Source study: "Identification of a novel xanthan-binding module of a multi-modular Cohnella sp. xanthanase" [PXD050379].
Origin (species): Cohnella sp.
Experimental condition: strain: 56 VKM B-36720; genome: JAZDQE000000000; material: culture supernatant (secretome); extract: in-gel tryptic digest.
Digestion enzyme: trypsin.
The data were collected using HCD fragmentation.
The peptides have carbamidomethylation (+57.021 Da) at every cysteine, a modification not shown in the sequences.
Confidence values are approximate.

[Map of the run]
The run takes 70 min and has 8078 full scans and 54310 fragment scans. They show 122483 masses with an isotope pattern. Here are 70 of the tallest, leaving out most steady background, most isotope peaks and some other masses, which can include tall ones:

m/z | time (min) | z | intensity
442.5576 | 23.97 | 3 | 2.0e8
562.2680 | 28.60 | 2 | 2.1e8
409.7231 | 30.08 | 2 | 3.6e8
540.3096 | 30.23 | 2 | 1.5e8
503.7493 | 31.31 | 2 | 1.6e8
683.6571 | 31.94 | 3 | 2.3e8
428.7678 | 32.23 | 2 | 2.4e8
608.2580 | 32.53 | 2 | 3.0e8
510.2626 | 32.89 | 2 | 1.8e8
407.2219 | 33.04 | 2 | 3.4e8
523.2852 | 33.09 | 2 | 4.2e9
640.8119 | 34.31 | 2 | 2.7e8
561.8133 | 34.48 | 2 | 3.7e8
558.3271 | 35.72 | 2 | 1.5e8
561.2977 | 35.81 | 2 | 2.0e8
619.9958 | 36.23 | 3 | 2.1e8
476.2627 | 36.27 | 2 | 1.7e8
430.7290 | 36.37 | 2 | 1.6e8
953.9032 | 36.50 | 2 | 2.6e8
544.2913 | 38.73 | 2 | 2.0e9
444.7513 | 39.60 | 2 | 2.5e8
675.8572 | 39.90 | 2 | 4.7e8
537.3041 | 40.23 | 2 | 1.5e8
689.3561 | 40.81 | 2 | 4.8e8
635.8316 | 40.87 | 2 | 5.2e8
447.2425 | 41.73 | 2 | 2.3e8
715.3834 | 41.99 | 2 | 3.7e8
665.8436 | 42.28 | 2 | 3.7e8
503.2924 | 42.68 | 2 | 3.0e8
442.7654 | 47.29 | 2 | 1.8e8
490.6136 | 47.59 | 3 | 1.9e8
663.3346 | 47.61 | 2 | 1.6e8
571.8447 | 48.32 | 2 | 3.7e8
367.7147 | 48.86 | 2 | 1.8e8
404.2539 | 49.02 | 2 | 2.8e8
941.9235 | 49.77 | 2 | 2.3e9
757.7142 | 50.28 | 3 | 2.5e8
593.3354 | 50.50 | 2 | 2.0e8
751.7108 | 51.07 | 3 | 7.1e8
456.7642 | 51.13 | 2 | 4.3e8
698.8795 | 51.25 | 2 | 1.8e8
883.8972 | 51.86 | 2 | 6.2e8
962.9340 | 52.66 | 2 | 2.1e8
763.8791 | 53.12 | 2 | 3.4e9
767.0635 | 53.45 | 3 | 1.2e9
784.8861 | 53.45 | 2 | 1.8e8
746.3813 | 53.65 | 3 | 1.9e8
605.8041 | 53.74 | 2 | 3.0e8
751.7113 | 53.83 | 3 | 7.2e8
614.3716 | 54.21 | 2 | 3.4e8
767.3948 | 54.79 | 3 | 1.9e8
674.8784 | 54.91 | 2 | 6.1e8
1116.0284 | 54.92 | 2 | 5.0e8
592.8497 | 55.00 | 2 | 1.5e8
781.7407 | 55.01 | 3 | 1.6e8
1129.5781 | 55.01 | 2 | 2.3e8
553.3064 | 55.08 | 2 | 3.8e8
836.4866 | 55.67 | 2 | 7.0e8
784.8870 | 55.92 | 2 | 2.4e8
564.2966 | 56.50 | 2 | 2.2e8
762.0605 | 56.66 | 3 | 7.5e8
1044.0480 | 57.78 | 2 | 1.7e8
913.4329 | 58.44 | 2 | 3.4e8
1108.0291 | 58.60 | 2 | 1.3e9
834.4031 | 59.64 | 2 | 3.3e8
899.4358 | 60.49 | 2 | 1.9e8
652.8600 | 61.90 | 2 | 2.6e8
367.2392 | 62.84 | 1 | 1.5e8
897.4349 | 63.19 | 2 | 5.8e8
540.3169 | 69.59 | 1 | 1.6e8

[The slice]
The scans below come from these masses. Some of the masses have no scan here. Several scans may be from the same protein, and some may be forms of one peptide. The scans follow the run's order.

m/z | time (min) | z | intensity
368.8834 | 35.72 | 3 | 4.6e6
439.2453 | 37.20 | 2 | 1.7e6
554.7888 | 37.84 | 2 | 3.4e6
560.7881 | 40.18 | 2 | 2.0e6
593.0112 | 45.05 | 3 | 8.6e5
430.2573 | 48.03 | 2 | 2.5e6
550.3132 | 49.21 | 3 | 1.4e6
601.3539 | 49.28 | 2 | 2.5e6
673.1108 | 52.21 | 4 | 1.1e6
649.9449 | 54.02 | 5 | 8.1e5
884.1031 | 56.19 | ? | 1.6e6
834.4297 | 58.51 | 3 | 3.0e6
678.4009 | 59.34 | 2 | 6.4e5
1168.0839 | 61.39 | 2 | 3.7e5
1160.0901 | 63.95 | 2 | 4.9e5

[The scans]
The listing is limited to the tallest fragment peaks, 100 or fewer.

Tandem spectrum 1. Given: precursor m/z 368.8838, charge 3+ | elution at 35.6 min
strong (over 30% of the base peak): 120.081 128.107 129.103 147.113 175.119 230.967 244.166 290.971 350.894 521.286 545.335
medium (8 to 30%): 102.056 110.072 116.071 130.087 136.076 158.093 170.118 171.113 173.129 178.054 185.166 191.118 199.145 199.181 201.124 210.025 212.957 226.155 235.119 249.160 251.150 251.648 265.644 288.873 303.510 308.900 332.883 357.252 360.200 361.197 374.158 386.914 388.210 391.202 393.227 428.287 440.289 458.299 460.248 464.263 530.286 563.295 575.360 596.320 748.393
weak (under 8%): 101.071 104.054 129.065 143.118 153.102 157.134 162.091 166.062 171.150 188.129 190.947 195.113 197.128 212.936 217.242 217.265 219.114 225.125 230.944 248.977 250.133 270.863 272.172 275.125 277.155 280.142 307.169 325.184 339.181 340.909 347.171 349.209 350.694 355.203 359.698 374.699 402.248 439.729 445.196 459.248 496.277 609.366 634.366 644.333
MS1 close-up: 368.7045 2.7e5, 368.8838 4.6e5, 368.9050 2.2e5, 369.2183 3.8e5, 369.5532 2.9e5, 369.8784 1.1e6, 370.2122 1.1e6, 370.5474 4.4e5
Proposed sequence: LHHAAFALPK (confidence 0.99)
Peak identities: immonium H 110.07, immonium F 120.08, y1-H2O 129.10, y1-NH3 130.09, y1 147.11, y2-H2O 226.16, y2 244.17, b2 251.15, b5++ 265.64, internal HAA 280.14, b6++ 339.18, y3 357.25, b7++ 374.70, b3 388.21, y4 428.29, b4 459.25, y9++ 496.28, b5 530.29, y5 575.36, b7 748.39

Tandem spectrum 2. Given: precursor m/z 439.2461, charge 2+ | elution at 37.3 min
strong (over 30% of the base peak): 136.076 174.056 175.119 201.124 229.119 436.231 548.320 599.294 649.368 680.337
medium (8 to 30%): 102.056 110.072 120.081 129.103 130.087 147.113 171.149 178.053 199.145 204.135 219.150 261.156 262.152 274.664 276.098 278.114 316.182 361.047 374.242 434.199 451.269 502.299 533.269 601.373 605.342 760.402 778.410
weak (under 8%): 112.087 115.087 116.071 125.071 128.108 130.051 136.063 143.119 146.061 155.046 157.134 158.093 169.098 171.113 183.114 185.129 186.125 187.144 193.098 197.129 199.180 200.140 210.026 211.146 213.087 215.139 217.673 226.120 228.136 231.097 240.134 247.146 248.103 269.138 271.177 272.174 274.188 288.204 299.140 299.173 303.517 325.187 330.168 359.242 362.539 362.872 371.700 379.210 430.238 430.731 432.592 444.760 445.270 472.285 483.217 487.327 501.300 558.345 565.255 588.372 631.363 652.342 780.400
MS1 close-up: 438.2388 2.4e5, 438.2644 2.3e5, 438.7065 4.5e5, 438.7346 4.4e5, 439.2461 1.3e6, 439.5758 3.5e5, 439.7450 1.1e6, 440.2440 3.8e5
Proposed sequence: VEFDIVR (confidence 0.20); else EVFDIVR (confidence 0.10)
Peak identities under the best match: immonium E 102.06, immonium R-NH3 112.09, immonium F 120.08, y1-NH3 158.09, y1 175.12, a2 201.12, b2 229.12, y2 274.19, y5-H2O++ 316.18, y5++ 325.19, precursor-H2O++ 430.24, precursor-NH3++ 430.73, y4 502.30, y5-H2O 631.36, y5 649.37, y6-H2O 760.40, y6 778.41

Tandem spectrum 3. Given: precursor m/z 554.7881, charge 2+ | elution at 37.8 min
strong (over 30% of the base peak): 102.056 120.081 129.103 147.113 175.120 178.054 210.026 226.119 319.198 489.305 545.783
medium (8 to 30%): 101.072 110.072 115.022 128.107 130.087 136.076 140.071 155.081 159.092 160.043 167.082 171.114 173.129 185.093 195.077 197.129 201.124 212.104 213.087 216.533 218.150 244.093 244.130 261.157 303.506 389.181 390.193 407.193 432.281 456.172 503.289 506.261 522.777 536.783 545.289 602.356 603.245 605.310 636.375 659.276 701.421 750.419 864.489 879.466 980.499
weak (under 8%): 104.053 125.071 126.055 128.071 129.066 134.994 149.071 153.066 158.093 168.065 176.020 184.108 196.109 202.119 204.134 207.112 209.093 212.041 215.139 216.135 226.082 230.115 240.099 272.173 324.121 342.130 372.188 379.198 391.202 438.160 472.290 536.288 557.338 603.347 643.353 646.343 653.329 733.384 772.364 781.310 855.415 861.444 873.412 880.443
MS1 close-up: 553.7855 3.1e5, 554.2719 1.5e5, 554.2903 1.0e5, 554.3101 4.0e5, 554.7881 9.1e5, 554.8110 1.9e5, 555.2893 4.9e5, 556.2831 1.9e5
Proposed sequence: QTENFGITAK (confidence 0.99)
Peak identities: a1 101.07, immonium E 102.06, immonium F 120.08, y1-H2O 129.10, y1-NH3 130.09, y1 147.11, y2-NH3 201.12, a2 202.12, b2-H2O 212.10, b2-NH3 213.09, y2 218.15, b2 230.12, y3 319.20, b3-NH3 342.13, y4 432.28, b4-NH3 456.17, y5 489.31, precursor-H2O++ 545.78, b5-NH3 603.25, y6 636.38, b6-H2O 659.28, y7-NH3 733.38, y7 750.42, b7-H2O 772.36, y8-H2O 861.44, b8-H2O 873.41, y8 879.47, y9 980.50

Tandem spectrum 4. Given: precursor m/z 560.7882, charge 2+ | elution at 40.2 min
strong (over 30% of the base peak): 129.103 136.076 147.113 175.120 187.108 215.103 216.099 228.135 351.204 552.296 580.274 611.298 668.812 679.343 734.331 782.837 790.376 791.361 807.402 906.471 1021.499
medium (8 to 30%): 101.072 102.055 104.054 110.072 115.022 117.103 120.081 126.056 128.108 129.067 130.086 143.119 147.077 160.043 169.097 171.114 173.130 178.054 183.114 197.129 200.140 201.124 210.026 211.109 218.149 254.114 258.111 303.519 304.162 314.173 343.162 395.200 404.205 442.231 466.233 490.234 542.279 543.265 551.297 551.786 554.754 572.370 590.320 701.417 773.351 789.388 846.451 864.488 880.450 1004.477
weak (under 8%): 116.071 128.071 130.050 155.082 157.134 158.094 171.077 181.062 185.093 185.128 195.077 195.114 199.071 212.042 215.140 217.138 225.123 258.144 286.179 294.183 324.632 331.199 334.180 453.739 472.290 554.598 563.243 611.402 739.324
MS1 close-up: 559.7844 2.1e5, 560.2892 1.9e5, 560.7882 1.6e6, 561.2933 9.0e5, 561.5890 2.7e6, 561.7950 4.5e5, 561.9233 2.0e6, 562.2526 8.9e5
Proposed sequence: VDVQVNDGFK (confidence 0.99)
Peak identities: immonium Q 101.07, immonium F 120.08, y1-H2O 129.10, y1-NH3 130.09, y1 147.11, a2 187.11, b2 215.10, a3 286.18, y2 294.18, b3 314.17, y3-NH3 334.18, internal DVQ 343.16, y3 351.20, y7-H2O++ 395.20, y7++ 404.21, b4 442.23, y8++ 453.74, y4 466.23, precursor-H2O++ 551.79, y5-NH3 563.24, y5 580.27, y6 679.34, y7-H2O 789.39, y7-NH3 790.38, y7 807.40, y8 906.47, y9-NH3 1004.48, y9 1021.50

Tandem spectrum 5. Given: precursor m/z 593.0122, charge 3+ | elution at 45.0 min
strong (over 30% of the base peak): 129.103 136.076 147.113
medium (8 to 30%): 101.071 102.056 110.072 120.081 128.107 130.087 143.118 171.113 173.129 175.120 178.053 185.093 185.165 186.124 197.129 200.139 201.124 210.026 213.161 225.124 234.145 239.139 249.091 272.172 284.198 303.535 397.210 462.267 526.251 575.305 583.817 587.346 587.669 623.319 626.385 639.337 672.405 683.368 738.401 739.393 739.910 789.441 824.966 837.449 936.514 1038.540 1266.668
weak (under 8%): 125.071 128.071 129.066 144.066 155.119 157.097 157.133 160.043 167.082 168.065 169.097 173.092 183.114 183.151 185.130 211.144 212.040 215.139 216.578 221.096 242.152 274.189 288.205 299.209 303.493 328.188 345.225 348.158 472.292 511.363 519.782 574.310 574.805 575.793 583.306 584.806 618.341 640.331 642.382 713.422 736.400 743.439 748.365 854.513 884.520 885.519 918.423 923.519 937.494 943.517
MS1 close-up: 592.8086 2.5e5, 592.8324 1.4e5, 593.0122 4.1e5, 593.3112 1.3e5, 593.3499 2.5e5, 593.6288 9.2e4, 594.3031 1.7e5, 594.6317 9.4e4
Proposed sequence: KAVLVDIDGKVIEYSK (confidence 0.99)
Peak identities: immonium E 102.06, y1-H2O 129.10, y1-NH3 130.09, immonium Y 136.08, y1 147.11, b2-NH3 183.11, b2 200.14, y2 234.15, internal AVL 284.20, b3 299.21, internal LVD 328.19, y3 397.21, y8++ 462.27, b5 511.36, y9++ 519.78, y4 526.25, b6 626.39, y5 639.34, y12++ 683.37, y6 738.40, y13++ 739.91, y14++ 789.44, y15++ 824.97, b8 854.51, y8 923.52, y9 1038.54, y11 1266.67

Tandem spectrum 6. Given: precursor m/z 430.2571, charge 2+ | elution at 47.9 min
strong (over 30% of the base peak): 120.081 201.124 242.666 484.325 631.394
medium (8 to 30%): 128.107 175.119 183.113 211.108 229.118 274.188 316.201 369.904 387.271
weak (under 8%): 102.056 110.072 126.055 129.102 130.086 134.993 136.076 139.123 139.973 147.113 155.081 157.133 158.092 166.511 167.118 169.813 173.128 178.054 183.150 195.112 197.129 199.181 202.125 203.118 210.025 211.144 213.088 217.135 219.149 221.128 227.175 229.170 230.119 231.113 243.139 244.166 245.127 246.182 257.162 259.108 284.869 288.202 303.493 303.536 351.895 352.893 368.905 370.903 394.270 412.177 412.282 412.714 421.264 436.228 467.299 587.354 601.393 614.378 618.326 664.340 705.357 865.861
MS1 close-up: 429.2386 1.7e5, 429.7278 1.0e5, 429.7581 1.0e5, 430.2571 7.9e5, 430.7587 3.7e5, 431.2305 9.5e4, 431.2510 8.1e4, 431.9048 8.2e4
Proposed sequence: EVFPIVR (confidence 0.80)
Peak identities: a1 102.06, immonium F 120.08, y1-NH3 158.09, y1 175.12, internal PI-CO 183.15, a2 201.12, a2 13C 202.13, b2-H2O 211.11, internal PI 211.14, internal FP-CO 217.14, b2 229.12, y4++ 242.67, internal FP 245.13, y2-NH3 257.16, y2 274.19, y5++ 316.20, y3 387.27, y4-NH3 467.30, y4 484.33, y5 631.39

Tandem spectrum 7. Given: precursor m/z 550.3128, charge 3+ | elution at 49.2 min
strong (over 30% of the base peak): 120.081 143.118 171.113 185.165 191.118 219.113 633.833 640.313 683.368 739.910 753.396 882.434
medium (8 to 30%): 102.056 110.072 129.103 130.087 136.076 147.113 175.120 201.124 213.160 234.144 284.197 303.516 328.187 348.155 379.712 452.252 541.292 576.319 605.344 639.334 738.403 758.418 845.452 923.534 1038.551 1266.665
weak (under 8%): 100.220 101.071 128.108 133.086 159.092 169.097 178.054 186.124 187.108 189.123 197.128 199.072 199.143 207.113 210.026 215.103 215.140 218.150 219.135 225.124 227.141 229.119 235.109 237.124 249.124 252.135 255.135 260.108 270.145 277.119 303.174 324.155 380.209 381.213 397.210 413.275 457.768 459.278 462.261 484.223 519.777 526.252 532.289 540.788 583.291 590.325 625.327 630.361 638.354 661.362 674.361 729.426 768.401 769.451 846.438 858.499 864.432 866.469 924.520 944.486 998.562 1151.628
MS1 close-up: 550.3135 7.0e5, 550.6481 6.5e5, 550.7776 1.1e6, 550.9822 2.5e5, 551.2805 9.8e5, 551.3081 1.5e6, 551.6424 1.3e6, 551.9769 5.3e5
Against scan 5, the neutral mass is about 128.10 Da lighter. Shared peaks include that scan's y5, y6, y8++, y9, y9++, y11, y12++ and y13++. Shifted by that mass: scan 5's b3 to 171.11 (b2 here).
Proposed sequence: AVLVDIDGKVIEYSK (confidence 0.99)
Peak identities: immonium E 102.06, y1-H2O 129.10, y1-NH3 130.09, immonium Y 136.08, a2 143.12, y1 147.11, b2 171.11, y2 234.14, b3 284.20, internal LVD 328.19, y3 397.21, y8++ 462.26, y9++ 519.78, y4 526.25, y10++ 576.32, y11++ 633.83, y5 639.33, y12-H2O++ 674.36, y12++ 683.37, y6 738.40, y13++ 739.91, y9 1038.55, y10 1151.63, y11 1266.67
Likely also present: AFEIGMAYAK [z=2] - y2 218.15, b2 219.11, b3 348.16, y3 381.21, y4 452.25, y5 583.29, y6 640.31, y7 753.40

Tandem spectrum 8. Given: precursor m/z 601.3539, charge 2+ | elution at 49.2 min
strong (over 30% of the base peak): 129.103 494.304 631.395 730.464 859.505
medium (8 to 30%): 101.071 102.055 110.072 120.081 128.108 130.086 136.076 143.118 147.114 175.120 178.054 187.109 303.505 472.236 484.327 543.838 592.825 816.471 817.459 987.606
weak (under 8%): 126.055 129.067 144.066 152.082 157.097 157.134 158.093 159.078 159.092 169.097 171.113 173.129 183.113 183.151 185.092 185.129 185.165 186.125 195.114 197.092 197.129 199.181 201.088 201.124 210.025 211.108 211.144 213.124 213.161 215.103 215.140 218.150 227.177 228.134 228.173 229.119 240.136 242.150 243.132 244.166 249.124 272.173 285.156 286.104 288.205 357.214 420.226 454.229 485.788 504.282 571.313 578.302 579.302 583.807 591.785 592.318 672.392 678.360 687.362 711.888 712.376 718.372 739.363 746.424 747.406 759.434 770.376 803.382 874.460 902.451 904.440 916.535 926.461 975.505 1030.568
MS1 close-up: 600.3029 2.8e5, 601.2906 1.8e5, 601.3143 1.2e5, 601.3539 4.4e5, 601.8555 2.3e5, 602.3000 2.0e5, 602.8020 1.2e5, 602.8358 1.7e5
Proposed sequence: DVKEVFPIVR (confidence 0.99)
Peak identities: immonium E 102.06, immonium F 120.08, y1-NH3 158.09, y1 175.12, a2 187.11, b2-H2O 197.09, b2 215.10, internal VKE 357.21, b4-H2O 454.23, b4 472.24, y4 484.33, y8-NH3++ 485.79, y8++ 494.30, internal KEVF 504.28, y9++ 543.84, b5 571.31, y5 631.40, b6 718.37, y6 730.46, y7 859.51, y8 987.61

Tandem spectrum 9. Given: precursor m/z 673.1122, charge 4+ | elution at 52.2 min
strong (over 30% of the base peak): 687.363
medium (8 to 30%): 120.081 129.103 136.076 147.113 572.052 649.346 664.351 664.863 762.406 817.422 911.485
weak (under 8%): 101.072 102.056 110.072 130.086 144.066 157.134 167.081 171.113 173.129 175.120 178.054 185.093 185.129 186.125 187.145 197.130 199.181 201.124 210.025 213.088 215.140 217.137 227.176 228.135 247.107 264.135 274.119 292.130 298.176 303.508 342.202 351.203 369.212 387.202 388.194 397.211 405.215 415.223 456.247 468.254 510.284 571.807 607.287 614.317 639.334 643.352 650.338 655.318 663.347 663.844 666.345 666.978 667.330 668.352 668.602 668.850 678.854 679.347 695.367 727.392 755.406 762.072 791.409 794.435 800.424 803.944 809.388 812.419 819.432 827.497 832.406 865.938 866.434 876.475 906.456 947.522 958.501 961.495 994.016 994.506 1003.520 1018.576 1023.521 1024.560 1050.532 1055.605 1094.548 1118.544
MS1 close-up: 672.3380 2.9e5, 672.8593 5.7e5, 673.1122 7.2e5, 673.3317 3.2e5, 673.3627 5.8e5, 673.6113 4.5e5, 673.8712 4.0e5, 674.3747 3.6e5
Proposed sequence: QYLPSIAGKLEDPRVDVQVNDGFK picked at isotope +1 (confidence 0.90)
Peak identities: a1 101.07, immonium E 102.06, immonium F 120.08, y1-H2O 129.10, y1-NH3 130.09, immonium Y 136.08, y1 147.11, internal IA-CO 157.13, internal PS-H2O 167.08, internal SI-CO 173.13, internal PS 185.09, internal IA 185.13, internal GK 186.13, internal SI 201.12, internal DP 213.09, internal VQ 228.14, a2 264.14, b2-H2O 274.12, b2 292.13, internal LPS 298.18, y3 351.20, internal PSIA 369.21, b3-H2O 387.20, b3 405.22, internal DPRV 468.25, y21++++ 571.81, y21++++ 13C 572.05, y17+++ 639.33, b12-H2O++ 649.35, precursor-H2O++++ 668.35, precursor-NH3++++ 668.60, precursor-NH3++++ 13C 668.85, y12-NH3++ 678.85, y6 679.35, y12++ 687.36, b7-H2O 755.41, y21+++ 762.07, y21+++ 13C 762.41, y14++ 809.39, y15++ 865.94, y15++ 13C 866.43, y17++ 958.50, y18++ 994.02

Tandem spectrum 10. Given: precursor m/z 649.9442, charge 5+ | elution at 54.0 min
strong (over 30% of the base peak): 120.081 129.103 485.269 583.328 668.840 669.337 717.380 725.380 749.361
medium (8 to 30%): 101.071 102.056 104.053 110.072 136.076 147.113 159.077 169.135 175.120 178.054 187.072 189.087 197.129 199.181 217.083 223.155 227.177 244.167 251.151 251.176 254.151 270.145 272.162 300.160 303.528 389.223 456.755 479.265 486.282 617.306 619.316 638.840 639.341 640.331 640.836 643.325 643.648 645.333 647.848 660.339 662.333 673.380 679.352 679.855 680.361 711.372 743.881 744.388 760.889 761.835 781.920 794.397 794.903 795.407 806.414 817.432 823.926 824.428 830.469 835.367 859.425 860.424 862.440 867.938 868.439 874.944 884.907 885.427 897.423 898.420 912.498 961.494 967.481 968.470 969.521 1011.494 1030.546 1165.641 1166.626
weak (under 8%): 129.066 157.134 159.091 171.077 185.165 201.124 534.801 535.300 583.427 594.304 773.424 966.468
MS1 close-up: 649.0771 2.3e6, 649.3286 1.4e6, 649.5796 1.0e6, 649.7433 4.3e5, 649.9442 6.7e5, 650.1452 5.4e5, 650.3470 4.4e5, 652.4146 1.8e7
Proposed sequence: HILDHKNTYDVILADTTEPVGPAAHLFTR picked at isotope +1 (confidence 0.99)
Peak identities: immonium E 102.06, immonium H 110.07, immonium F 120.08, immonium Y 136.08, y1 175.12, a2 223.16, b2 251.15, internal PVG 254.15, y11+++ 389.22, y8++ 456.76, b4 479.27, y9++ 485.27, y10++ 534.80, y10++ 13C 535.30, y11++ 583.33, y12-H2O++ 638.84, y12-NH3++ 639.34, y12++ 647.85, b11++ 668.84, b11++ 13C 669.34, y5 673.38, b12++ 725.38, b13++ 781.92, y15++ 806.41, b14++ 817.43, b15++ 874.94, y8 912.50, b17-NH3++ 967.48, y9 969.52, y11 1165.64

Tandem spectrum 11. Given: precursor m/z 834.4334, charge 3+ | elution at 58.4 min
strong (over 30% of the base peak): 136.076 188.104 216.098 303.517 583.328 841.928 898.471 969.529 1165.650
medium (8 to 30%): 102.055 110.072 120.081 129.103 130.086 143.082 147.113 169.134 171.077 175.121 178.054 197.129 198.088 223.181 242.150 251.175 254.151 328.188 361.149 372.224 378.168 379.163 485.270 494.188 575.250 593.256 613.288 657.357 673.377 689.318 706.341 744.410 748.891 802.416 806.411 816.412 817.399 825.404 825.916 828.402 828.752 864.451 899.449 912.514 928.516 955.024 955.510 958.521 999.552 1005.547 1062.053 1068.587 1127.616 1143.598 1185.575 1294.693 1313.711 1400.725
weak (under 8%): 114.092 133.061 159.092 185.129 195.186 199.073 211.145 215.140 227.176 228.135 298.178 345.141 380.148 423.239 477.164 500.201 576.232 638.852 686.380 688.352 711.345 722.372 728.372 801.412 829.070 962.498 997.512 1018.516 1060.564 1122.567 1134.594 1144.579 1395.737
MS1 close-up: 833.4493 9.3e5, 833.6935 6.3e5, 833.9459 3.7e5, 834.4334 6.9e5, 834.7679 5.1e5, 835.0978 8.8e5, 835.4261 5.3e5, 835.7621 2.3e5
Proposed sequence: NTYDVILADTTEPVGPAAHLFTR (confidence 0.99)
Peak identities: immonium E 102.06, immonium H 110.07, immonium F 120.08, immonium Y 136.08, internal AA 143.08, internal PV-CO 169.13, y1 175.12, internal LA 185.13, a2 188.10, internal PV 197.13, b2-H2O 198.09, b2-NH3 199.07, b2 216.10, internal IL 227.18, internal PVG 254.15, y5-H2O++ 328.19, b3-H2O 361.15, internal YDV 378.17, b3 379.16, internal TYD 380.15, y3 423.24, b4-NH3 477.16, y9++ 485.27, b4 494.19, b5-H2O 575.25, b5-NH3 576.23, y11++ 583.33, b5 593.26, y12-H2O++ 638.85, y5 673.38, b6-NH3 689.32, b6 706.34, y6 744.41, y14++ 748.89, b7-H2O 801.41, y15++ 806.41, precursor-NH3+++ 828.75, y16++ 841.93, y17++ 898.47, y8 912.51, y18++ 955.02, y9 969.53, y20++ 1062.05, y10 1068.59, y21-H2O++ 1134.59, y21++ 1143.60, y11 1165.65, y12 1294.69, y13 1395.74

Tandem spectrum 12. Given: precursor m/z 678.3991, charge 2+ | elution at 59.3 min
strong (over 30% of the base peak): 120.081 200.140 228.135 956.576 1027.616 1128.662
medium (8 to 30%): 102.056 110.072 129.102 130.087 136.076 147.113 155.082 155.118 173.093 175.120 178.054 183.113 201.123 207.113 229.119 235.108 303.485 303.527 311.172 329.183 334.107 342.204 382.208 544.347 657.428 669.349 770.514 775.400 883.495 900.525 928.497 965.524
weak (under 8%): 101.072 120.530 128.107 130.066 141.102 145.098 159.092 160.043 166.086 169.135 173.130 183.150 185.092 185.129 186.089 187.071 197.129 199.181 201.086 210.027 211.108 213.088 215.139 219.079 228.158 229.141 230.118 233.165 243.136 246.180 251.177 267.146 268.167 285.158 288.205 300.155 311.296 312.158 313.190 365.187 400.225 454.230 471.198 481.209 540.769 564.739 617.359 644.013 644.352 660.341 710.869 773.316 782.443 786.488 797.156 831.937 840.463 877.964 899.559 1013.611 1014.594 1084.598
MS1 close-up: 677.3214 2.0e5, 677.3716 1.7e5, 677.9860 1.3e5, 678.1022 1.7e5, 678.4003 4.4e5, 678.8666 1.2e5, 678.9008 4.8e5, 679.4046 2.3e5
Proposed sequence: NLTAGEIIAQVVK (confidence 0.99)
Peak identities: immonium Q 101.07, immonium E 102.06, y1-H2O 129.10, y1-NH3 130.09, internal TA-CO 145.10, y1 147.11, internal TA-H2O 155.08, internal TA 173.09, internal IA 185.13, internal GE 187.07, internal LT-H2O 197.13, a2 200.14, b2-NH3 211.11, internal LT 215.14, b2 228.14, internal EI 243.14, y2 246.18, internal GEI 300.16, b3-H2O 311.17, b3-NH3 312.16, internal IAQ 313.19, b3 329.18, b4-H2O 382.21, b4 400.23, y5 544.35, y6 657.43, y7 770.51, b9 883.50, y8 899.56, y9 956.58, y10 1027.62, y11 1128.66

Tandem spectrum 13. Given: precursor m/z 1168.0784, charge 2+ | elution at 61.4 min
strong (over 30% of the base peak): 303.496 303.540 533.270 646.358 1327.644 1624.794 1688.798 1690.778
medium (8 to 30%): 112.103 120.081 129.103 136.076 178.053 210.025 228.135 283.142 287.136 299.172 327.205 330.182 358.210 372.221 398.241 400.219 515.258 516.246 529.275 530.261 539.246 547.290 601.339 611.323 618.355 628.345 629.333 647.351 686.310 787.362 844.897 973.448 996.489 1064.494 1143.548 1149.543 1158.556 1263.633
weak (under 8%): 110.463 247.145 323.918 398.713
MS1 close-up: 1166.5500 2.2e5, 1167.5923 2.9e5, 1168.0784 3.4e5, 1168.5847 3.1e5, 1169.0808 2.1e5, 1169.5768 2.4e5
Proposed sequence: VFTANIPTYPSGLWTFTM[Oxidation]GSK picked at isotope +1 (confidence 0.90)
Peak identities: immonium F 120.08, y1-H2O 129.10, immonium Y 136.08, internal NI 228.14, b2 247.15, internal TAN 287.14, internal ANI 299.17, b3-H2O 330.18, internal TANI 400.22, b5-H2O 515.26, b5-NH3 516.25, b5 533.27, y5 539.25, a6 618.36, b6-H2O 628.35, b6-NH3 629.33, b6 646.36, y6 686.31, y7 787.36, y15++ 844.90, y8 973.45, y10 1143.55, precursor-H2O++ 1158.56, y12-CH4SO 1263.63, y12 1327.64, y15-CH4SO 1624.79, y15 1688.80

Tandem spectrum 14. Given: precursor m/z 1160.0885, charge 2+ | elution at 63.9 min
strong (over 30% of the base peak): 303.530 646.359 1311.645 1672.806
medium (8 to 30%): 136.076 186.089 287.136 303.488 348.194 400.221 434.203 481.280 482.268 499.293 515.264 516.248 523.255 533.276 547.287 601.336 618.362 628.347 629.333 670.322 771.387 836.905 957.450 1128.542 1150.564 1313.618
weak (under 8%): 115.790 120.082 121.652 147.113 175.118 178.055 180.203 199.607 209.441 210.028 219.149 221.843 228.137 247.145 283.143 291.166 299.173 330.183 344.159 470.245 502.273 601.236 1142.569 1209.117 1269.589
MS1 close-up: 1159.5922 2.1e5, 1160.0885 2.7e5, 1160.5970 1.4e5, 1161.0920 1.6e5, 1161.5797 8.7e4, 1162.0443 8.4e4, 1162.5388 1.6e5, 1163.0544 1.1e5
Proposed sequence: VFTANIPTYPSGLWTFTMGSK picked at isotope +1 (confidence 0.99)
Peak identities: immonium F 120.08, immonium Y 136.08, y1 147.11, internal AN 186.09, a2 219.15, internal NI 228.14, b2 247.15, internal TAN 287.14, y3 291.17, internal ANI 299.17, b3-H2O 330.18, b3 348.19, internal TANI 400.22, internal FTAN 434.20, b5-H2O 515.26, b5-NH3 516.25, y5 523.26, b5 533.28, a6 618.36, b6-H2O 628.35, b6-NH3 629.33, b6 646.36, y6 670.32, y15++ 836.91, y8 957.45, precursor-H2O++ 1150.56, y12 1311.65, y15 1672.81

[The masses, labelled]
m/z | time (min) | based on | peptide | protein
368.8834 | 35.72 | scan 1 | LHHAAFALPK | speE
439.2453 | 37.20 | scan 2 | VEFDIVR (only a guess) | -
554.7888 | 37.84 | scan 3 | QTENFGITAK | speE
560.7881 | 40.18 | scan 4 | VDVQVNDGFK | speE
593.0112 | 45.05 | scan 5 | KAVLVDIDGKVIEYSK | speE
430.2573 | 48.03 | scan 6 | EVFPIVR (uncertain) | speE, if the peptide is right
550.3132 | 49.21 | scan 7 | AVLVDIDGKVIEYSK | speE
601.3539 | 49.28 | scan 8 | DVKEVFPIVR | speE
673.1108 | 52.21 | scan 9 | QYLPSIAGKLEDPRVDVQVNDGFK picked at isotope +1 | speE
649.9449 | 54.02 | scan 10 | HILDHKNTYDVILADTTEPVGPAAHLFTR picked at isotope +1 | speE
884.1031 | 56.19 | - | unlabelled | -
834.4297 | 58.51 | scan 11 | NTYDVILADTTEPVGPAAHLFTR | speE
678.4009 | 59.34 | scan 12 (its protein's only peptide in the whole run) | NLTAGEIIAQVVK | rlmN (rests on one peptide)
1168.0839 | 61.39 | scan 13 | VFTANIPTYPSGLWTFTM[Oxidation]GSK picked at isotope +1 | speE
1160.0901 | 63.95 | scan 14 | VFTANIPTYPSGLWTFTMGSK picked at isotope +1 | speE

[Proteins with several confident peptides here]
- Scans 1, 3, 4, 5, 7, 8, 9, 10, 11, 13 and 14: 10 peptides of Polyamine aminopropyltransferase (speE, A0ABT6TPU5, Cohnella hashimotonis). These scans cover residues 9-18, 101-169, 205-235 and 259-268 of its 275 residues. Scan 6 may belong here too.